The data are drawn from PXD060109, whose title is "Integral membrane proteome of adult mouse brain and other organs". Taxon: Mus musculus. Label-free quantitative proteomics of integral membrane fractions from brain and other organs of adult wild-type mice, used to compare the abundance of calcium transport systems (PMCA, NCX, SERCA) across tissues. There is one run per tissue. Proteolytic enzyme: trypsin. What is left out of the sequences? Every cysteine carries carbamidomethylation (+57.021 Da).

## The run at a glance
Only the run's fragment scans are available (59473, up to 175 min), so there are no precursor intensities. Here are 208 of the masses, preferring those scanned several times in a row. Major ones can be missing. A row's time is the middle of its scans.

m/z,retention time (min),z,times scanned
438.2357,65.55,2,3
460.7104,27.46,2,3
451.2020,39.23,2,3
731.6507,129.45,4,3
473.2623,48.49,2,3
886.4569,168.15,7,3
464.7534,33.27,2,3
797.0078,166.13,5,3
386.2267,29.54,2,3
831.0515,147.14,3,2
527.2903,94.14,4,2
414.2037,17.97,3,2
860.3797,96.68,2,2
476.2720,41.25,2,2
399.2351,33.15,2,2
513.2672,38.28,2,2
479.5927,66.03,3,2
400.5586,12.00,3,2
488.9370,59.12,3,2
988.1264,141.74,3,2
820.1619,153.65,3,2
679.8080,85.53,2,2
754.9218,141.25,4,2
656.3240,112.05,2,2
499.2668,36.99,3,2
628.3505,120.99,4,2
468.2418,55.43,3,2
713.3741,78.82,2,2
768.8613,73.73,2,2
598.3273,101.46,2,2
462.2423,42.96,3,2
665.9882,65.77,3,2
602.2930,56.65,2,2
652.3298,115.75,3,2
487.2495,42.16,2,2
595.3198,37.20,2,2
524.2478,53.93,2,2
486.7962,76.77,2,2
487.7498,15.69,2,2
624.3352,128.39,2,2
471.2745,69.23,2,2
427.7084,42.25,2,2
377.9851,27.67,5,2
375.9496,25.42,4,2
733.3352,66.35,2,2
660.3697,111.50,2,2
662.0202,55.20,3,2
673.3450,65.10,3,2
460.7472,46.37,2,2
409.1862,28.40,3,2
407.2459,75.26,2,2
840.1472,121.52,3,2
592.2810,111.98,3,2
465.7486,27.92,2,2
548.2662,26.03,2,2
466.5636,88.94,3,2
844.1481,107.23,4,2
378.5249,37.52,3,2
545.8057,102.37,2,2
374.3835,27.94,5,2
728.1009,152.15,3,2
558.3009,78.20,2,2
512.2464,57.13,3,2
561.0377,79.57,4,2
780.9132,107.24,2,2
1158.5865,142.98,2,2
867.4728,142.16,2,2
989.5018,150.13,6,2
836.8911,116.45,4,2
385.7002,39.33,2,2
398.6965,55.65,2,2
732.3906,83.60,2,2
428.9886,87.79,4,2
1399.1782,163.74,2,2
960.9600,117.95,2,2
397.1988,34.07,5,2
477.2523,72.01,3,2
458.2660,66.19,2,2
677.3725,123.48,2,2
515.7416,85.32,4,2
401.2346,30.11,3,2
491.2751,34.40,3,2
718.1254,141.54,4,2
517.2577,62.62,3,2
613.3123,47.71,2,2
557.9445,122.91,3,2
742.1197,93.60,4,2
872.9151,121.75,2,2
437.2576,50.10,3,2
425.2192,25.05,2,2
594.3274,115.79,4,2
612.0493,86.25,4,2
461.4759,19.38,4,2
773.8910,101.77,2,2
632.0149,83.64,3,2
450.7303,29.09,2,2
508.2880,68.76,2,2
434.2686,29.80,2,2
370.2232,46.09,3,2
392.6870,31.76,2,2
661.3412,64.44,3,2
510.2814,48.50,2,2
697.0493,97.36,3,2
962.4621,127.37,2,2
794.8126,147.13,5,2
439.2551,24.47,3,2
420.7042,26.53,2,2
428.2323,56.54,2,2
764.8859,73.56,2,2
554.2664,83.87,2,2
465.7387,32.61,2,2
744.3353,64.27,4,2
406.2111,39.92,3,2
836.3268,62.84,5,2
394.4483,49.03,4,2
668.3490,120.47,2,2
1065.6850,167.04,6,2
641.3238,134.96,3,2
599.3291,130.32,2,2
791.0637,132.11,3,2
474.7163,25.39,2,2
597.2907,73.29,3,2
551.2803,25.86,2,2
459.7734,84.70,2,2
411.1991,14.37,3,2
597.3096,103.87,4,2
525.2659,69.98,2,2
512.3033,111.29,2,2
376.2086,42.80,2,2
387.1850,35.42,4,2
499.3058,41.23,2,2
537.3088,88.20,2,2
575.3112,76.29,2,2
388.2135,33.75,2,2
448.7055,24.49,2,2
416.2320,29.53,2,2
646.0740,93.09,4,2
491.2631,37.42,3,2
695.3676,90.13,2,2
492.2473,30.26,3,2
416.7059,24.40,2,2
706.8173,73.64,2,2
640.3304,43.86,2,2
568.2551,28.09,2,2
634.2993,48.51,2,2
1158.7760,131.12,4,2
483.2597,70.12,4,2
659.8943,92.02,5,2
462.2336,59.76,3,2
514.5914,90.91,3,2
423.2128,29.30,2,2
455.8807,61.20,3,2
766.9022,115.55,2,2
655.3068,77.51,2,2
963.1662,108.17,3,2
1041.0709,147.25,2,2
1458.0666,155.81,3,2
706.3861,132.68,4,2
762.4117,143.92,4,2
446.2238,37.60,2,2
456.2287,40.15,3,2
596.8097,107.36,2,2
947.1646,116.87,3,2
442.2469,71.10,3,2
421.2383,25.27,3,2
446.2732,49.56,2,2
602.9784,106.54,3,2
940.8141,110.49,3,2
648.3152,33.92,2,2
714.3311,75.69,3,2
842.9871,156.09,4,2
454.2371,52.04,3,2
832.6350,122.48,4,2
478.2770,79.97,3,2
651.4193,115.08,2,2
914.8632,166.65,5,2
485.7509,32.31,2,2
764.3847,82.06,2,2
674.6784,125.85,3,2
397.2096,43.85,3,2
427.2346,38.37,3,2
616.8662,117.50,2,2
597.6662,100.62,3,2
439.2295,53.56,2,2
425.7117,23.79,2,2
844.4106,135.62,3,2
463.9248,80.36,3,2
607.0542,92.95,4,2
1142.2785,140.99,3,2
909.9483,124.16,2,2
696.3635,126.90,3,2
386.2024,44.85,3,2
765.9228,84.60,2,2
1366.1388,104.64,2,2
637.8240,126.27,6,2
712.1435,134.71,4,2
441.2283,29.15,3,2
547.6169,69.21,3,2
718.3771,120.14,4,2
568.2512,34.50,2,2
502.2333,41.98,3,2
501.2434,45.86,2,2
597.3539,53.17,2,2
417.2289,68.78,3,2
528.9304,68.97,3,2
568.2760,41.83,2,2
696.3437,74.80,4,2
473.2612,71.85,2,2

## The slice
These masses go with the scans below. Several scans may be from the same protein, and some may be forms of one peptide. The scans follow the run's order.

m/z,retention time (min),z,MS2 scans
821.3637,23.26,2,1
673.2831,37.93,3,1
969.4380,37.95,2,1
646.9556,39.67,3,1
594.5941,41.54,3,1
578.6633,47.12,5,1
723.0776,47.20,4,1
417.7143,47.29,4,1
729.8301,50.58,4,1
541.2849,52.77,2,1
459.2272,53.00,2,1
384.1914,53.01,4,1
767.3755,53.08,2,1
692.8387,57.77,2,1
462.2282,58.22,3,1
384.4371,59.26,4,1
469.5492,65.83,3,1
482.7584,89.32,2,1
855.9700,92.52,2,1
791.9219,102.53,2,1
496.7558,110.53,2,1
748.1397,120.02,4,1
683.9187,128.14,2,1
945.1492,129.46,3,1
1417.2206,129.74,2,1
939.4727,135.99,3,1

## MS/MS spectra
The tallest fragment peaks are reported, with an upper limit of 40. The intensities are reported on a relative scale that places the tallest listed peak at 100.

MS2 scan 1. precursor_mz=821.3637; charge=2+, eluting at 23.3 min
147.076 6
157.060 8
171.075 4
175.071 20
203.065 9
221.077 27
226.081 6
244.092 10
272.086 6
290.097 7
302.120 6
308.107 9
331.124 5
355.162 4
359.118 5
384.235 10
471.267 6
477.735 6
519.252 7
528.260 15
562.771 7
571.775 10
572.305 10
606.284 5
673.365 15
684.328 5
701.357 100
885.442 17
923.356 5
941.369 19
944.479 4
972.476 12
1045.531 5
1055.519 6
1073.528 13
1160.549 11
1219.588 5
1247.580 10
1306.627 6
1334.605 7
Possible sequences: {"RQVSTEPSSTSSSSSD": 0.99}
Source protein: Na(+)/H(+) exchange regulatory cofactor NHE-RF1 (Nherf1, P70441)
Fragment assignments:
  701.36 b6
  221.08 y2
  175.07 int(SS)
  941.37 y10
  885.44 b8
  673.37 a6
  528.26 b10-H2O^2+
  1073.53 b10
  972.48 b9
  1160.55 b11
  572.31 b5
  1247.58 b12
  384.24 b3
  571.78 b11-H2O^2+
  308.11 y3
  203.07 y2-H2O
  157.06 int(SS-H2O)
  1334.61 b13
  290.10 y3-H2O
  1055.52 b10-H2O
  147.08 int(SS-CO)
  477.74 b9-H2O^2+
  1306.63 a13
  471.27 b4
  1045.53 a10
  1219.59 a12
  684.33 b6-NH3
  923.36 y10-H2O
  944.48 a9

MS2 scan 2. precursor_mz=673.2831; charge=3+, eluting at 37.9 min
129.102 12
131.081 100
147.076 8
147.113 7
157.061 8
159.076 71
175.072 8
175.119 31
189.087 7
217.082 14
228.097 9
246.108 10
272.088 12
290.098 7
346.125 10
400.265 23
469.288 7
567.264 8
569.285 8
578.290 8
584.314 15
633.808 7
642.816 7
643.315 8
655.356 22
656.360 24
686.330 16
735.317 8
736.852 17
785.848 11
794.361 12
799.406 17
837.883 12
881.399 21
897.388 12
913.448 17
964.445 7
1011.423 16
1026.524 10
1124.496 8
Possible sequences: {"SASSDTSEELNSQDS[Phospho]PKR": 0.99}
Source protein: Na(+)/H(+) exchange regulatory cofactor NHE-RF1 (Nherf1, P70441)
Fragment assignments:
  131.08 a2
  159.08 b2
  175.12 y1
  400.27 y3
  881.40 y16-H3PO4^2+
  913.45 y8-H3PO4
  736.85 y13-H3PO4^2+
  799.41 y7-H3PO4
  686.33 y12-H3PO4^2+
  1011.42 y8
  584.31 y5-H3PO4
  217.08 int(DT)
  837.88 y15-H3PO4^2+
  272.09 int(SSD-H2O)
  897.39 y7
  794.36 y14-H3PO4^2+
  246.11 b3
  1026.52 y9-H3PO4
  346.13 int(SEE)
  228.10 b3-H2O
  157.06 int(SS-H2O)
  735.32 y12^2+
  567.26 y4
  175.07 int(SS)
  643.32 y11-H3PO4^2+ isotope
  147.08 int(SS-CO)
  578.29 y10-H3PO4^2+
  642.82 y11-H3PO4^2+
  469.29 y4-H3PO4
  290.10 int(SSD)
  189.09 int(TS)

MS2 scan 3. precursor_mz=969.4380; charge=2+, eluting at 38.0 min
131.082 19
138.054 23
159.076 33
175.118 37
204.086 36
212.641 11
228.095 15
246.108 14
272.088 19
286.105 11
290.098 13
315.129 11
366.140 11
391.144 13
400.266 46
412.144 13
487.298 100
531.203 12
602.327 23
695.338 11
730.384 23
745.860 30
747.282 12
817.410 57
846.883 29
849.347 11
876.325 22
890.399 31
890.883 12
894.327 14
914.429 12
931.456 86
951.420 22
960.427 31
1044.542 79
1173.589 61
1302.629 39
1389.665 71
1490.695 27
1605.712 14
Compared with scan 2, this peptide measures about 79.97 Da lighter. The peaks in common include that scan's b2, b3, y1 and y3. Shifted by that mass, divided by the ion's charge: scan 2's y4 to 487.30, y7 to 817.41, y8 to 931.46, y12^2+ to 695.34.
Possible sequences: {"SASSDTSEELNSQDSPKR": 0.99}
Source protein: Na(+)/H(+) exchange regulatory cofactor NHE-RF1 (Nherf1, P70441)
Fragment assignments:
  487.30 y4
  931.46 y8
  1044.54 y9
  1389.67 y12
  1173.59 y10
  817.41 y7
  400.27 y3
  1302.63 y11
  175.12 y1
  159.08 b2
  890.40 y16^2+
  960.43 prec-H2O^2+
  745.86 y13^2+
  846.88 y15^2+
  1490.70 y13
  730.38 y6
  602.33 y5
  876.33 b9-H2O
  131.08 a2
  272.09 int(SSD-H2O)
  228.10 b3-H2O
  1605.71 y14
  246.11 b3
  894.33 b9
  391.14 int(SSDT)
  290.10 int(SSD)
  747.28 b8-H2O
  531.20 b6-H2O
  914.43 y8-NH3
  695.34 y12^2+
  315.13 b4-H2O

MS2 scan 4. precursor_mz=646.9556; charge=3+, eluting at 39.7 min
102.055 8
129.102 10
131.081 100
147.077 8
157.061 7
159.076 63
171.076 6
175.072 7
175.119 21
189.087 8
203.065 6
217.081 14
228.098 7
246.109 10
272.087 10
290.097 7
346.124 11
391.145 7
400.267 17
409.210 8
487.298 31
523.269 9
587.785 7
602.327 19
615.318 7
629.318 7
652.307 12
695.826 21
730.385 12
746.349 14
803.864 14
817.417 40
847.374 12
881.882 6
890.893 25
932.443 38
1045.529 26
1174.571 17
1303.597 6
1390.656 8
Relative to scan 3, the neutral mass is about 0.98 Da heavier. Shared peaks include that scan's b2, b3, y1, y3, y4, y5, y6 and y7. Moved by the same mass, divided by the ion's charge: that scan's y8 to 932.44, y9 to 1045.53, y10 to 1174.57, y12 to 1390.66, y12^2+ to 695.83.
Possible sequences: {"SASSDTSEELN[Deamidated]SQDSPKR": 0.99}
Source protein: Na(+)/H(+) exchange regulatory cofactor NHE-RF1 (Nherf1, P70441)
Fragment assignments:
  131.08 a2
  159.08 b2
  817.42 y7
  932.44 y8
  487.30 y4
  1045.53 y9
  890.89 y16^2+
  175.12 y1
  695.83 y12^2+
  602.33 y5
  1174.57 y10
  400.27 y3
  217.08 int(DT)
  746.35 y13^2+
  803.86 y14^2+
  730.39 y6
  847.37 y15^2+
  652.31 y11^2+
  346.12 int(SEE)
  272.09 int(SSD-H2O)
  246.11 b3
  523.27 y9^2+
  147.08 int(SS-CO)
  409.21 y7^2+
  102.06 imm(E)
  189.09 int(TS)
  1390.66 y12
  175.07 int(SS)
  228.10 b3-H2O
  290.10 int(SSD)
  157.06 int(SS-H2O)
  391.15 int(SSDT)
  587.79 y10^2+
  881.88 y16-H2O^2+
  203.07 int(SD)
  171.08 int(TS-H2O)

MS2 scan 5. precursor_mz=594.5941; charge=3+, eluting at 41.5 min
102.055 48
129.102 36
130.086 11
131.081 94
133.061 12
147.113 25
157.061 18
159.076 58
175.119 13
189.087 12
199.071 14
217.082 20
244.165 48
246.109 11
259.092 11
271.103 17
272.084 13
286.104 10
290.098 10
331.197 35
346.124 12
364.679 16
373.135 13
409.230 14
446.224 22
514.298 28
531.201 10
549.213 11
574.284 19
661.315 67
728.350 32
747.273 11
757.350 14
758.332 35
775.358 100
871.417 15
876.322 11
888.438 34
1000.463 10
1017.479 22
Compared with scan 3, this peptide measures about 156.10 Da lighter. Recurring here: that scan's b2 and b3. Moved by the same mass: scan 3's y3 to 244.17 (y2 here), y4 to 331.20 (y3 here), y5 to 446.22 (y4 here), y6 to 574.28 (y5 here), y7 to 661.32 (y6 here).
Possible sequences: {"SASSDTSEELNSQDSPK": 0.99}
Source protein: Na(+)/H(+) exchange regulatory cofactor NHE-RF1 (Nherf1, P70441)
Fragment assignments:
  775.36 y7
  131.08 a2
  661.32 y6
  159.08 b2
  102.06 imm(E)
  244.17 y2
  129.10 y1-H2O
  758.33 y7-NH3
  331.20 y3
  888.44 y8
  147.11 y1
  446.22 y4
  1017.48 y9
  217.08 int(DT)
  574.28 y5
  871.42 y8-NH3
  199.07 int(DT-H2O)
  757.35 y7-H2O
  346.12 int(SEE)
  189.09 int(TS)
  876.32 b9-H2O
  747.27 b8-H2O
  549.21 b6
  259.09 int(EE)
  246.11 b3
  130.09 y1-NH3
  1000.46 y9-NH3
  290.10 int(SSD)
  531.20 b6-H2O

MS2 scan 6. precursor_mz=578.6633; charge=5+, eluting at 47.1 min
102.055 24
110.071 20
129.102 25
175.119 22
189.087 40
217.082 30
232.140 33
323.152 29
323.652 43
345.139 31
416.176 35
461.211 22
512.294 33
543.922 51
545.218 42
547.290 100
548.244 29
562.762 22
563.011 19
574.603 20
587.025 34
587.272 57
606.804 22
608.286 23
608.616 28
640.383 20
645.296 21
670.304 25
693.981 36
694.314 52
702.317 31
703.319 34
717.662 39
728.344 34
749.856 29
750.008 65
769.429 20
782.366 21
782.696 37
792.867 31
Possible sequences: {"SEQAEPPAAADTHEAGDQN[Deamidated]EAEKSHLR": 0.65, "SEQAEPPAAADTHEAGDQ[Deamidated]NEAEKSHLR": 0.25}
Source protein: Na(+)/H(+) exchange regulatory cofactor NHE-RF1 (Nherf1, P70441)
Fragment assignments for the leading candidate:
  750.01 y21^3+
  694.31 y19^3+ isotope
  545.22 b5
  189.09 a2
  717.66 y20^3+
  782.70 y22^3+ isotope
  693.98 y19^3+
  416.18 b4
  728.34 y13^2+
  512.29 y4
  345.14 b3
  792.87 y14^2+
  217.08 b2
  608.62 y16^3+ isotope
  670.30 y18^3+
  102.06 imm(E)
  608.29 y16^3+
  606.80 y10^2+
  175.12 y1
  782.37 y22^3+
  110.07 imm(H)
  574.60 y15^3+
  769.43 y6
  640.38 y5

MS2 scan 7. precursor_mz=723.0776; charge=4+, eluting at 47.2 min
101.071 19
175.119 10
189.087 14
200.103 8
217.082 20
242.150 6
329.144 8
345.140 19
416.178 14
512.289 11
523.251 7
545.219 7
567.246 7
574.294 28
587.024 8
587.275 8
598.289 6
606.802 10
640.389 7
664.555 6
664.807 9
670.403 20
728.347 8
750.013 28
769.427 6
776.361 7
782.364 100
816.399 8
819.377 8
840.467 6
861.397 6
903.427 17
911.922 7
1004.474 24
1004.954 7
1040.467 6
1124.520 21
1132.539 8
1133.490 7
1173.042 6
Possible sequences: {"SEQAEPPAAADTHEAGDQN[Deamidated]EAEKSHLR": 0.60, "SEQAEPPAAADTHEAGDQ[Deamidated]NEAEKSHLR": 0.35}
Source protein: Na(+)/H(+) exchange regulatory cofactor NHE-RF1 (Nherf1, P70441)
Fragment assignments for the leading candidate:
  782.36 y22^3+
  750.01 y21^3+
  1124.52 y21^2+
  217.08 b2
  101.07 imm(Q)
  345.14 b3
  189.09 a2
  416.18 b4
  512.29 y4
  606.80 y10^2+
  175.12 y1
  329.14 int(EQA)
  728.35 y13^2+
  200.10 int(QA)
  911.92 y16^2+
  523.25 int(PPAAAD)
  1004.95 y18^2+
  545.22 b5
  640.39 y5
  1040.47 y19^2+
  1173.04 y22^2+
  840.47 y7
  598.29 y10-NH3^2+
  769.43 y6
  861.40 y15^2+

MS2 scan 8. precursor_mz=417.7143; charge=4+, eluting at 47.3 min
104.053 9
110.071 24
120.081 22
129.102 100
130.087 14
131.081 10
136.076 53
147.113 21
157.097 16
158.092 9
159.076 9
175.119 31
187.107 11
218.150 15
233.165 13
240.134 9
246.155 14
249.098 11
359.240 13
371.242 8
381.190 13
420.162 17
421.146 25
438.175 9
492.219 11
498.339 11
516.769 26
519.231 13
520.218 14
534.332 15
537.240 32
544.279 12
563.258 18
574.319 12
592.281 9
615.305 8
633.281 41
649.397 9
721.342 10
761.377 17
Possible sequences: {"QHGDVVSAIKGGGDEAK": 0.99}
Source protein: Na(+)/H(+) exchange regulatory cofactor NHE-RF1 (Nherf1, P70441)
Fragment assignments:
  129.10 y1-H2O
  633.28 y7
  537.24 b5
  516.77 y11^2+
  421.15 b4-NH3
  110.07 imm(H)
  147.11 y1
  420.16 b4-H2O
  761.38 y8
  218.15 y2
  130.09 y1-NH3
  520.22 b5-NH3
  381.19 y8^2+
  519.23 y5
  249.10 b2-NH3
  438.18 b4

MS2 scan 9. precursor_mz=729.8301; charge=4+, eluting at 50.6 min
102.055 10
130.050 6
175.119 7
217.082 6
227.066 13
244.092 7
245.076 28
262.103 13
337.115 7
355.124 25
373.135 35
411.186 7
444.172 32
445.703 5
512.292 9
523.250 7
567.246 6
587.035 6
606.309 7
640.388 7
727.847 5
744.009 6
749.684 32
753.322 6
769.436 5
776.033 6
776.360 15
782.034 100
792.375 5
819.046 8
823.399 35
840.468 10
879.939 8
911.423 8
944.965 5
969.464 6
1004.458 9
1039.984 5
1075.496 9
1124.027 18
Possible sequences: {"[Formyl]-SEQAEPPAAADTHEAGDQNEAEKSHLR": 0.90}
Source protein: Na(+)/H(+) exchange regulatory cofactor NHE-RF1 (Nherf1, P70441)
Fragment assignments:
  782.03 y22^3+
  373.14 b3
  749.68 y21^3+
  444.17 b4
  245.08 b2
  355.12 b3-H2O
  1124.03 y21^2+
  227.07 b2-H2O
  840.47 y7
  102.06 imm(E)
  1004.46 y18^2+
  512.29 y4
  1075.50 y20^2+
  911.42 y16^2+
  640.39 y5
  175.12 y1
  244.09 int(DQ)
  523.25 int(PPAAAD)
  606.31 y10^2+
  217.08 a2
  792.38 y14^2+
  1039.98 y19^2+
  727.85 y13^2+
  769.44 y6

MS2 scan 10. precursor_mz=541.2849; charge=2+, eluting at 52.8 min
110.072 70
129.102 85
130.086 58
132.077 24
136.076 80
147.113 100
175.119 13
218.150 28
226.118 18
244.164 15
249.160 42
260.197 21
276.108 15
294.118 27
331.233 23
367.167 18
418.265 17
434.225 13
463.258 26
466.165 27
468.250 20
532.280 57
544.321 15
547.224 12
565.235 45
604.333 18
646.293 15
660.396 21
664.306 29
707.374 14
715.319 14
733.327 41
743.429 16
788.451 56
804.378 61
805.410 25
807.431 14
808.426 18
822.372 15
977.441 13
Possible sequences: {"[Formyl]-QHGDVVSAIK": 0.90}
Source protein: Na(+)/H(+) exchange regulatory cofactor NHE-RF1 (Nherf1, P70441)
Fragment assignments:
  147.11 y1
  129.10 y1-H2O
  110.07 imm(H)
  130.09 y1-NH3
  532.28 prec-H2O^2+
  788.45 y8
  565.24 b5
  733.33 b7-H2O
  664.31 b6
  466.17 b4
  294.12 b2
  463.26 y9^2+
  331.23 y3
  260.20 y2
  367.17 b7-H2O^2+
  418.27 y4
  646.29 b6-H2O
  276.11 b2-H2O
  822.37 b8
  547.22 b5-H2O

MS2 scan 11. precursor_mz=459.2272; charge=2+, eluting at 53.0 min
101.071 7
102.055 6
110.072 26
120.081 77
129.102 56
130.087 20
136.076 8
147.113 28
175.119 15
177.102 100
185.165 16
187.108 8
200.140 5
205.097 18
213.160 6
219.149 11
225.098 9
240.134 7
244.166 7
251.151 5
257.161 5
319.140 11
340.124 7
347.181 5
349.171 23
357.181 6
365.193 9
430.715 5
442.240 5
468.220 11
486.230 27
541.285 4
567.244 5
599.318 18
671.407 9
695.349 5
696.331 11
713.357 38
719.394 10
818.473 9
Possible sequences: {"GFNLHSDK": 0.99}
Source protein: Na(+)/H(+) exchange regulatory cofactor NHE-RF1 (Nherf1, P70441) (or a close relative)
Fragment assignments:
  177.10 a2
  120.08 imm(F)
  129.10 y1-H2O
  713.36 y6
  147.11 y1
  486.23 y4
  110.07 imm(H)
  349.17 y3
  130.09 y1-NH3
  205.10 b2
  599.32 y5
  319.14 b3
  696.33 y6-NH3
  468.22 y4-H2O
  365.19 int(NLH)
  225.10 int(HS)
  340.12 int(HSD)
  357.18 y6^2+
  430.72 y7^2+
  251.15 int(LH)
  695.35 y6-H2O

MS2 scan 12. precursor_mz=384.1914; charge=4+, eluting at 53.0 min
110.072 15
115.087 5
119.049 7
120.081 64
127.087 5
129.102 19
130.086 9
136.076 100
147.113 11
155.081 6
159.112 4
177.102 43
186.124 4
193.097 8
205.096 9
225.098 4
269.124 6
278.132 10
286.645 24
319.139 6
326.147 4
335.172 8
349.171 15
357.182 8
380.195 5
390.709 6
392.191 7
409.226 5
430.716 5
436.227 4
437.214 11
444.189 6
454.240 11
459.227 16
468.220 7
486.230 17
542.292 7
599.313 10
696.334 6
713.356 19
Compared with scan 11, the neutral mass is about 616.30 Da heavier. Shared peaks include that scan's y1, y3, y4, y5, y6, y6^2+ and y7^2+.
Possible sequences: {"KGPNGYGFNLHSDK": 0.99}
Source protein: Na(+)/H(+) exchange regulatory cofactor NHE-RF1 (Nherf1, P70441)
Fragment assignments:
  136.08 imm(Y)
  120.08 imm(F)
  177.10 int(GF-CO)
  713.36 y6
  129.10 y1-H2O
  486.23 y4
  459.23 y8^2+
  110.07 imm(H)
  349.17 y3
  147.11 y1
  454.24 b5
  437.21 b5-NH3
  599.31 y5
  205.10 int(GF)
  130.09 y1-NH3
  357.18 y6^2+
  468.22 b9^2+
  269.12 int(GPN)
  319.14 int(GFN)
  696.33 y6-NH3
  155.08 int(GP)
  430.72 y7^2+
  380.20 b4-NH3
  127.09 int(GP-CO)
  326.15 int(GPNG)
  225.10 int(HS)
  186.12 b2
  436.23 b5-H2O

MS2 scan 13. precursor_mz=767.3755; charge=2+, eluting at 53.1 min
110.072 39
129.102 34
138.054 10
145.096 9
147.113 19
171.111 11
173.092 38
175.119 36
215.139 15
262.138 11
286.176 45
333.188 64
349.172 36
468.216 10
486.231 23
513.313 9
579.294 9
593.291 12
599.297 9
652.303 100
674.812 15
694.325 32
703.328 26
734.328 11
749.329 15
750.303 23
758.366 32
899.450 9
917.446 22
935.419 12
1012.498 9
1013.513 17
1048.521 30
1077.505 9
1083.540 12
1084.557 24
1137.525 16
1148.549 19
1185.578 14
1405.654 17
Same neutral mass as scan 12, at another charge and at about the same time. Recurring here: scan 12's b9^2+, y1, y3 and y4.
Possible sequences: {"KGPNGYGFNLHSDK": 0.99}
Source protein: Na(+)/H(+) exchange regulatory cofactor NHE-RF1 (Nherf1, P70441)
Fragment assignments:
  110.07 imm(H)
  349.17 y3
  129.10 y1-H2O
  694.33 b13^2+
  758.37 prec-H2O^2+
  1048.52 b10
  703.33 y13^2+
  486.23 y4
  917.45 y8
  147.11 y1
  1405.65 y13
  1137.53 y10
  674.81 y12^2+
  1185.58 b11
  593.29 b11^2+
  262.14 y2
  468.22 b9^2+
  899.45 y8-H2O
  599.30 b6-H2O

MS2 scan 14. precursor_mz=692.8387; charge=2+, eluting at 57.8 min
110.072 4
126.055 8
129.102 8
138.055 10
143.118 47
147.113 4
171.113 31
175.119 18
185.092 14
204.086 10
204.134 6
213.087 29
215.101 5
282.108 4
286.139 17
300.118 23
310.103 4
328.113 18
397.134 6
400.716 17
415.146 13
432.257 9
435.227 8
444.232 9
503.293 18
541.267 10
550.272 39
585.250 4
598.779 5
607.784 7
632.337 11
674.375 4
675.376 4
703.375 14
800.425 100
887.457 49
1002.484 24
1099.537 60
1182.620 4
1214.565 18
Possible sequences: {"AVDPDSPAEASGLR": 0.99}
Source protein: Na(+)/H(+) exchange regulatory cofactor NHE-RF1 (Nherf1, P70441)
Fragment assignments:
  800.43 y8
  1099.54 y11
  887.46 y9
  143.12 a2
  550.27 y11^2+
  171.11 b2
  213.09 int(DP)
  1002.48 y10
  300.12 int(PDS)
  175.12 y1
  328.11 int(DPD)
  503.29 y5
  1214.57 y12
  400.72 y8^2+
  286.14 b3
  185.09 int(SP)
  703.38 y7
  415.15 int(DPDS)
  632.34 y6
  541.27 y11-H2O^2+
  444.23 y9^2+
  432.26 y4
  435.23 y9-H2O^2+
  607.78 y12^2+
  598.78 y12-H2O^2+
  215.10 int(VD)
  282.11 int(PDS-H2O)
  585.25 b6

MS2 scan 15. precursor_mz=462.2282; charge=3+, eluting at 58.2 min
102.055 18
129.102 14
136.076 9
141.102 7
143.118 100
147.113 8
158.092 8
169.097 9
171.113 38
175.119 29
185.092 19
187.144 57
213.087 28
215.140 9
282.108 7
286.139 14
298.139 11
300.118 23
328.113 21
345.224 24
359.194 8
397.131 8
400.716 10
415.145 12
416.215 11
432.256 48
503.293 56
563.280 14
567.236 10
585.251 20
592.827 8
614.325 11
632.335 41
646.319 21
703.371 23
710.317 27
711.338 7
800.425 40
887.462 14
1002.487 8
Same neutral mass as scan 14, at another charge and at about the same time. The peaks in common include that scan's y4, y5, y6, y7, y8, y8^2+, y9 and y10.
Possible sequences: {"AVDPDSPAEASGLR": 0.99}
Source protein: Na(+)/H(+) exchange regulatory cofactor NHE-RF1 (Nherf1, P70441)
Fragment assignments:
  143.12 a2
  503.29 y5
  432.26 y4
  632.34 y6
  800.43 y8
  171.11 b2
  175.12 y1
  213.09 int(DP)
  345.22 y3
  703.37 y7
  300.12 int(PDS)
  328.11 int(DPD)
  585.25 b6
  185.09 int(SP)
  102.06 imm(E)
  286.14 b3
  887.46 y9
  415.15 int(DPDS)
  614.33 y6-H2O
  298.14 int(PAE)
  400.72 y8^2+
  567.24 b6-H2O
  169.10 int(PA)
  1002.49 y10
  158.09 y1-NH3
  141.10 int(PA-CO)
  282.11 int(PDS-H2O)

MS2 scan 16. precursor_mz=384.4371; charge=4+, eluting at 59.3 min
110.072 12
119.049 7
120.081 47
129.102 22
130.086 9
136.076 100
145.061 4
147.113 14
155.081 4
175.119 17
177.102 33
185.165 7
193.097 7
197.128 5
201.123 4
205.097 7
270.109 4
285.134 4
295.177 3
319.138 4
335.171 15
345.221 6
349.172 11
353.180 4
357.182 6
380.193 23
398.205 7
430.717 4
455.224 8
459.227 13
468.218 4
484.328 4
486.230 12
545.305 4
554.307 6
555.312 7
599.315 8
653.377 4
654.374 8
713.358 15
Compared with scan 12, this peptide measures about 0.98 Da heavier. The peaks in common include that scan's y1, y3, y4, y5, y6, y6^2+, y7^2+ and y8^2+. Shifted by that mass: that scan's b5 to 455.22.
Possible sequences: {"KGPN[Deamidated]GYGFNLHSDK": 0.95}
Source protein: Na(+)/H(+) exchange regulatory cofactor NHE-RF1 (Nherf1, P70441)
Fragment assignments:
  136.08 imm(Y)
  120.08 imm(F)
  177.10 int(GF-CO)
  380.19 b4-H2O
  129.10 y1-H2O
  713.36 y6
  147.11 y1
  459.23 y8^2+
  486.23 y4
  110.07 imm(H)
  349.17 y3
  130.09 y1-NH3
  599.32 y5
  455.22 b5
  398.21 b4
  205.10 int(GF)
  357.18 y6^2+
  319.14 int(GFN)
  468.22 y4-H2O
  430.72 y7^2+
  155.08 int(GP)
  270.11 int(GPN[Deamidated])

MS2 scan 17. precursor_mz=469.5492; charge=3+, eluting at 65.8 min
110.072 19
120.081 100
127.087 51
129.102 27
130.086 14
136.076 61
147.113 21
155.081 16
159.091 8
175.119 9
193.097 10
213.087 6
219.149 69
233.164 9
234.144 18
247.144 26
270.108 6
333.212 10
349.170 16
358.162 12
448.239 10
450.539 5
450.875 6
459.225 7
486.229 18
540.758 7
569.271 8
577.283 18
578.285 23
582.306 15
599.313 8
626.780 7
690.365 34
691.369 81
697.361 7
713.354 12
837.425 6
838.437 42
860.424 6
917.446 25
Relative to scan 16, this peptide measures about 128.09 Da lighter. Recurring here: that scan's y1, y3, y4, y5, y6 and y8^2+. Shifted by that mass: that scan's b4 to 270.11 (b3 here).
Possible sequences: {"GPN[Deamidated]GYGFNLHSDK": 0.99}
Source protein: Na(+)/H(+) exchange regulatory cofactor NHE-RF1 (Nherf1, P70441)
Fragment assignments:
  120.08 imm(F)
  136.08 imm(Y)
  127.09 a2
  129.10 y1-H2O
  917.45 y8
  147.11 y1
  110.07 imm(H)
  486.23 y4
  155.08 b2
  349.17 y3
  130.09 y1-NH3
  713.35 y6
  569.27 y10^2+
  599.31 y5
  459.23 y8^2+
  626.78 y11^2+
  540.76 y9^2+
  270.11 b3
  860.42 y7
  450.88 y12^3+ isotope
  213.09 int(PN[Deamidated])
  450.54 y12^3+

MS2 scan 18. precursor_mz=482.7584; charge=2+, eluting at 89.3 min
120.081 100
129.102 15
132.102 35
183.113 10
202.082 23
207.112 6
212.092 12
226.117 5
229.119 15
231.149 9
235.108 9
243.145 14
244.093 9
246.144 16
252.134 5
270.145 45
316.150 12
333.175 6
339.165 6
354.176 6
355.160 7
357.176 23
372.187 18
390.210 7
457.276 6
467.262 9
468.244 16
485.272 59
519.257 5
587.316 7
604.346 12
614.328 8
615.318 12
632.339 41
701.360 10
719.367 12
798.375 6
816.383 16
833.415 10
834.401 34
Possible sequences: {"KNELFSNL": 0.99}
Source protein: Na(+)/H(+) exchange regulatory cofactor NHE-RF1 (Nherf1, P70441)
Fragment assignments:
  120.08 imm(F)
  485.27 b4
  632.34 b5
  132.10 y1
  202.08 int(SN)
  357.18 int(NEL)
  372.19 b3
  246.14 y2
  468.24 b4-NH3
  816.38 b7-NH3
  229.12 y2-NH3
  243.15 b2
  615.32 b5-NH3
  316.15 y3-NH3
  719.37 b6
  604.35 a5
  833.42 b7
  701.36 b6-H2O
  244.09 int(NE)
  235.11 int(FS)
  467.26 b4-H2O
  614.33 b5-H2O
  355.16 b3-NH3
  354.18 b3-H2O
  457.28 a4
  339.17 int(NEL-H2O)
  207.11 int(FS-CO)
  333.18 y3
  226.12 b2-NH3

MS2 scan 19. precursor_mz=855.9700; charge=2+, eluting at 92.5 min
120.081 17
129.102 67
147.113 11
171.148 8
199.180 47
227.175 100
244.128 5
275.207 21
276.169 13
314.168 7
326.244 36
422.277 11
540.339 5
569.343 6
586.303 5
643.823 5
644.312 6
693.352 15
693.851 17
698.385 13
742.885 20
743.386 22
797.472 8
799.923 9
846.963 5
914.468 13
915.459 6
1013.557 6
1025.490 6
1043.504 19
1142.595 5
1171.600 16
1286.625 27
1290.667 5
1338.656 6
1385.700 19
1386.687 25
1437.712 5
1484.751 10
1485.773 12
Possible sequences: {"LLVVDKETDEFFKK": 0.99}
Source protein: Na(+)/H(+) exchange regulatory cofactor NHE-RF1 (Nherf1, P70441)
Fragment assignments:
  227.18 b2
  129.10 y1-H2O
  199.18 a2
  326.24 b3
  1286.63 y10
  743.39 y12^2+ isotope
  275.21 y2
  742.89 y12^2+
  1385.70 y11
  1043.50 y8
  693.85 y11^2+ isotope
  120.08 imm(F)
  1171.60 y9
  693.35 y11^2+
  698.39 y5
  276.17 int(FK)
  914.47 y7
  147.11 y1
  422.28 y3
  1484.75 y12
  797.47 b7
  314.17 int(VVD)
  569.34 y4
  1025.49 y8-H2O
  1013.56 b9
  846.96 prec-H2O^2+
  1142.60 b10
  244.13 int(DK)
  586.30 y9^2+
  540.34 b5

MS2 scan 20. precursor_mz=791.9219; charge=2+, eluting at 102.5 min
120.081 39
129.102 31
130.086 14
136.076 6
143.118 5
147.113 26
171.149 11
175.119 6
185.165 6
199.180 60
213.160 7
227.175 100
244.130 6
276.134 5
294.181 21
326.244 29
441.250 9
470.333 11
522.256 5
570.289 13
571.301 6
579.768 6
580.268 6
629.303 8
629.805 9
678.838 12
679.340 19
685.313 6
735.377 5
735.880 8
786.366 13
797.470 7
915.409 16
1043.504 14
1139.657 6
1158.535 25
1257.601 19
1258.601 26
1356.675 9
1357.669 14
Against scan 19, this peptide measures about 128.10 Da lighter. Recurring here: scan 19's b2, b3, b7 and y1. Moved by the same mass: that scan's y3 to 294.18 (y2 here), y4 to 441.25 (y3 here), y5 to 570.29 (y4 here), y7 to 786.37 (y6 here), y8 to 915.41 (y7 here).
Possible sequences: {"LLVVDKETDEFFK": 0.99}
Source protein: Na(+)/H(+) exchange regulatory cofactor NHE-RF1 (Nherf1, P70441)
Fragment assignments:
  227.18 b2
  199.18 a2
  120.08 imm(F)
  129.10 y1-H2O
  326.24 b3
  147.11 y1
  1258.60 y10 isotope
  1158.54 y9
  294.18 y2
  679.34 y11^2+ isotope
  1257.60 y10
  915.41 y7
  1357.67 y11 isotope
  1043.50 y8
  130.09 y1-NH3
  570.29 y4
  786.37 y6
  678.84 y11^2+
  1356.68 y11
  629.81 y10^2+ isotope
  441.25 y3
  735.88 y12^2+ isotope
  629.30 y10^2+
  797.47 b7
  213.16 int(LV)
  185.17 int(LV-CO)
  685.31 y5
  244.13 int(DK)
  580.27 y9^2+ isotope
  579.77 y9^2+
  735.38 y12^2+
  522.26 y8^2+

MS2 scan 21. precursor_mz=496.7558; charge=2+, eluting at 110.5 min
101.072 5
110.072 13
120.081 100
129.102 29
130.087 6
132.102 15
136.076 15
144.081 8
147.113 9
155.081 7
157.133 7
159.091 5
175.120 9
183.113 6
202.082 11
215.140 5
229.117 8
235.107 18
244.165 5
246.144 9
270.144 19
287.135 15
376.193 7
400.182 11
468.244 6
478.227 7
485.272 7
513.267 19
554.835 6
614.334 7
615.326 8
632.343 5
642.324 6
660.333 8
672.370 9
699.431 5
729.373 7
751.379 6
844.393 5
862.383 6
Possible sequences: {"[Formyl]-KNELFSNL": 0.35, "K[Formyl]NELFSNL": 0.10, "anything else": 0.55}
Source protein: Na(+)/H(+) exchange regulatory cofactor NHE-RF1 (Nherf1, P70441), if the peptide is right
Fragment assignments for the leading candidate:
  120.08 imm(F)
  129.10 a1
  513.27 b4
  235.11 int(FS)
  132.10 y1
  202.08 int(SN)
  400.18 b3
  246.14 y2
  229.12 y2-NH3
  660.33 b5
  485.27 a4
  642.32 b5-H2O
  632.34 a5

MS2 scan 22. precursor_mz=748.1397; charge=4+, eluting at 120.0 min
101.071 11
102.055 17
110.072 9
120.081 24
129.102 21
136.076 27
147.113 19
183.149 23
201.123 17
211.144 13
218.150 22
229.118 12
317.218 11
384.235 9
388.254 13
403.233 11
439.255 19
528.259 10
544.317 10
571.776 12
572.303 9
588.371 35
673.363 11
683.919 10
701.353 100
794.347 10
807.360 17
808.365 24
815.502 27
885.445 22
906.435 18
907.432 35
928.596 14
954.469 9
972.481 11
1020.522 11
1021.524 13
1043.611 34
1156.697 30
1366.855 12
Relative to scan 1, this peptide measures about 1347.82 Da heavier. The peaks in common include that scan's b3, b6, b8 and b9.
Possible sequences: {"RQVSTEPSSTSSSSSDPILDLNISLAVAK": 0.99}
Source protein: Na(+)/H(+) exchange regulatory cofactor NHE-RF1 (Nherf1, P70441)
Fragment assignments:
  701.35 b6
  588.37 y6
  1043.61 y10
  1156.70 y11
  815.50 y8
  183.15 int(PI-CO)
  218.15 y2
  885.45 b8
  129.10 y1-H2O
  147.11 y1
  439.26 int(DPIL)
  102.06 imm(E)
  201.12 y2-NH3
  928.60 y9
  211.14 int(PI)
  388.25 y4
  571.78 b11-H2O^2+
  1366.86 y13
  229.12 int(LD)
  317.22 y3
  972.48 b9
  101.07 imm(Q)
  673.36 a6
  683.92 y13^2+
  528.26 b10-H2O^2+
  384.24 b3
  954.47 b9-H2O

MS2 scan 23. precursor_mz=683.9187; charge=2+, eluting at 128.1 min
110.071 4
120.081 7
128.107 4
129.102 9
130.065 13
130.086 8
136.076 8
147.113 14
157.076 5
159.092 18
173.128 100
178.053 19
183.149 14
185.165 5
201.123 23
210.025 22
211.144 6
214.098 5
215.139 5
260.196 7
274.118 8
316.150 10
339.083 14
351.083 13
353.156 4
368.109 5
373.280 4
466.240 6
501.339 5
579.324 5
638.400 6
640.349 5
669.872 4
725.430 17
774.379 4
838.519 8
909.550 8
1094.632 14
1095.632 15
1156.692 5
Possible sequences: {"PILDLNISLAVAK": 0.70, "anything else": 0.30}
Source protein: Na(+)/H(+) exchange regulatory cofactor NHE-RF1 (Nherf1, P70441), if the peptide is right
Fragment assignments:
  201.12 y2-NH3
  147.11 y1
  183.15 a2
  129.10 y1-H2O
  130.09 y1-NH3
  211.14 b2
  501.34 y5
  1156.69 y11

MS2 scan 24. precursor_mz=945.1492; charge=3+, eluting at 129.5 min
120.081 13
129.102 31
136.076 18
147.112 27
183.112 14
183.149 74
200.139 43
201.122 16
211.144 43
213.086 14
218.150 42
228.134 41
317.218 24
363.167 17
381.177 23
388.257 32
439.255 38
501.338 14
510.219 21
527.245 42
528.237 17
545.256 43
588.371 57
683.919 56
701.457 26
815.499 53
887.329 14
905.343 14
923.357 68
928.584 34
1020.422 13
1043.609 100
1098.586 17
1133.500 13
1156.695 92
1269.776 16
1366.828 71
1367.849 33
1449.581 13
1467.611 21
Compared with scan 22, the neutral mass is about 156.10 Da lighter. The peaks in common include that scan's y4, y6, y8, y9, y10, y11, y13 and y13^2+. Shifted by that mass: scan 22's b3 to 228.13 (b2 here), b6 to 545.26 (b5 here).
Possible sequences: {"QVSTEPSSTSSSSSDPILDLNISLAVAK": 0.99}
Source protein: Na(+)/H(+) exchange regulatory cofactor NHE-RF1 (Nherf1, P70441)
Fragment assignments:
  1043.61 y10
  1156.70 y11
  183.15 int(PI-CO)
  1366.83 y13
  588.37 y6
  683.92 y13^2+
  815.50 y8
  545.26 b5
  200.14 a2
  211.14 int(PI)
  218.15 y2
  527.25 b5-H2O
  228.13 b2
  439.26 int(DPIL)
  928.58 y9
  388.26 y4
  129.10 y1-H2O
  147.11 y1
  701.46 y7
  317.22 y3
  1467.61 b15
  201.12 y2-NH3
  1269.78 y12
  501.34 y5
  213.09 int(DP)

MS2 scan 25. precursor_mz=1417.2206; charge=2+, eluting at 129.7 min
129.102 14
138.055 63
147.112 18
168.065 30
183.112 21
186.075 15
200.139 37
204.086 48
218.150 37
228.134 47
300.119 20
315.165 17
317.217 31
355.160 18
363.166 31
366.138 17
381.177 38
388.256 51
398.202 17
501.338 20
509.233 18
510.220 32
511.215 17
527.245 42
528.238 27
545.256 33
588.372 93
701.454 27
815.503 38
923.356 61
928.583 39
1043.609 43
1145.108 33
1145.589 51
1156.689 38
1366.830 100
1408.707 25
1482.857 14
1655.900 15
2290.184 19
Same neutral mass as scan 24, at another charge and at about the same time. The peaks in common include scan 24's y5, y6, y7, y8, y9, y10, y11 and y13.
Possible sequences: {"QVSTEPSSTSSSSSDPILDLNISLAVAK": 0.99}
Source protein: Na(+)/H(+) exchange regulatory cofactor NHE-RF1 (Nherf1, P70441)
Fragment assignments:
  1366.83 y13
  588.37 y6
  388.26 y4
  228.13 b2
  1043.61 y10
  527.25 b5-H2O
  928.58 y9
  1156.69 y11
  815.50 y8
  218.15 y2
  200.14 a2
  545.26 b5
  317.22 y3
  701.45 y7
  1408.71 prec-NH3^2+
  300.12 int(SDP)
  501.34 y5
  147.11 y1
  398.20 b4-H2O
  315.17 b3
  129.10 y1-H2O

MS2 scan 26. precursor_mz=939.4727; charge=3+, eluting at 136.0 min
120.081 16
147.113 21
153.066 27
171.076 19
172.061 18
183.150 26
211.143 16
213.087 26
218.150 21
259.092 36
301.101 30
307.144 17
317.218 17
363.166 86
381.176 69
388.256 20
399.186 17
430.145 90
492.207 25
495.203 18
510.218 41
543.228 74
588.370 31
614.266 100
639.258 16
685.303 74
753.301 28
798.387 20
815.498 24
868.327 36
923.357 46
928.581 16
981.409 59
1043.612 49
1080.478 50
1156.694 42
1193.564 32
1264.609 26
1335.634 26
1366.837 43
Compared with scan 24, this peptide measures about 17.03 Da lighter. Recurring here: that scan's y3, y4, y6, y8, y9, y10, y11 and y13.
Possible sequences: {"[Gln->pyro-Glu]-QVSTEPSSTSSSSSDPILDLNISLAVAK": 0.90}
Source protein: Na(+)/H(+) exchange regulatory cofactor NHE-RF1 (Nherf1, P70441)
Fragment assignments:
  381.18 b4-H2O
  1043.61 y10
  1366.84 y13
  1156.69 y11
  510.22 b5-H2O
  588.37 y6
  815.50 y8
  218.15 y2
  147.11 y1
  388.26 y4
  317.22 y3
  399.19 b4
  928.58 y9

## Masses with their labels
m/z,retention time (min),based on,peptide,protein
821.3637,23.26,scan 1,RQVSTEPSSTSSSSSD,Nherf1
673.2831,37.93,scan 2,SASSDTSEELNSQDS[Phospho]PKR,Nherf1
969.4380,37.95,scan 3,SASSDTSEELNSQDSPKR,Nherf1
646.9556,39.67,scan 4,SASSDTSEELN[Deamidated]SQDSPKR,Nherf1
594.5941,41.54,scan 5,SASSDTSEELNSQDSPK,Nherf1
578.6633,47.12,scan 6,SEQAEPPAAADTHEAGDQN[Deamidated]EAEKSHLR (site uncertain),Nherf1
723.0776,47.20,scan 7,SEQAEPPAAADTHEAGDQN[Deamidated]EAEKSHLR (site uncertain),Nherf1
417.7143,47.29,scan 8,QHGDVVSAIKGGGDEAK,Nherf1
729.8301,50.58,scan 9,[Formyl]-SEQAEPPAAADTHEAGDQNEAEKSHLR,Nherf1
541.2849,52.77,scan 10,[Formyl]-QHGDVVSAIK,Nherf1
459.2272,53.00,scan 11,GFNLHSDK,Nherf1 (or a close relative)
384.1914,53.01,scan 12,KGPNGYGFNLHSDK,Nherf1
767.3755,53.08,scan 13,KGPNGYGFNLHSDK,Nherf1
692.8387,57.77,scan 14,AVDPDSPAEASGLR,Nherf1
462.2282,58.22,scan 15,AVDPDSPAEASGLR,Nherf1
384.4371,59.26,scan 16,KGPN[Deamidated]GYGFNLHSDK,Nherf1
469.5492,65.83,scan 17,GPN[Deamidated]GYGFNLHSDK,Nherf1
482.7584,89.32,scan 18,KNELFSNL,Nherf1
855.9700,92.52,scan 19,LLVVDKETDEFFKK,Nherf1
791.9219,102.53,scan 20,LLVVDKETDEFFK,Nherf1
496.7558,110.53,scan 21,[Formyl]-KNELFSNL (only a guess),"Nherf1, if the peptide is right"
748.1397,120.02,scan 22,RQVSTEPSSTSSSSSDPILDLNISLAVAK,Nherf1
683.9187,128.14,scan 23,PILDLNISLAVAK (uncertain),"Nherf1, if the peptide is right"
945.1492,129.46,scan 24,QVSTEPSSTSSSSSDPILDLNISLAVAK,Nherf1
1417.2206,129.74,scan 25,QVSTEPSSTSSSSSDPILDLNISLAVAK,Nherf1
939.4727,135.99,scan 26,[Gln->pyro-Glu]-QVSTEPSSTSSSSSDPILDLNISLAVAK,Nherf1

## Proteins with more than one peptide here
- Scans 1, 2, 3, 4, 5, 6, 7, 8, 9, 10, 11, 12, 13, 14, 15, 16, 17, 18, 19, 20, 22, 24, 25 and 26: 15 peptides of Na(+)/H(+) exchange regulatory cofactor NHE-RF1 (Nherf1, P70441). These scans cover residues 117-143, 154-167, 176-189, 206-236, 283-328 and 348-355 of its 355 residues. 1 of the peptides could also come from a close relative. Scans 21 and 23 may belong here too.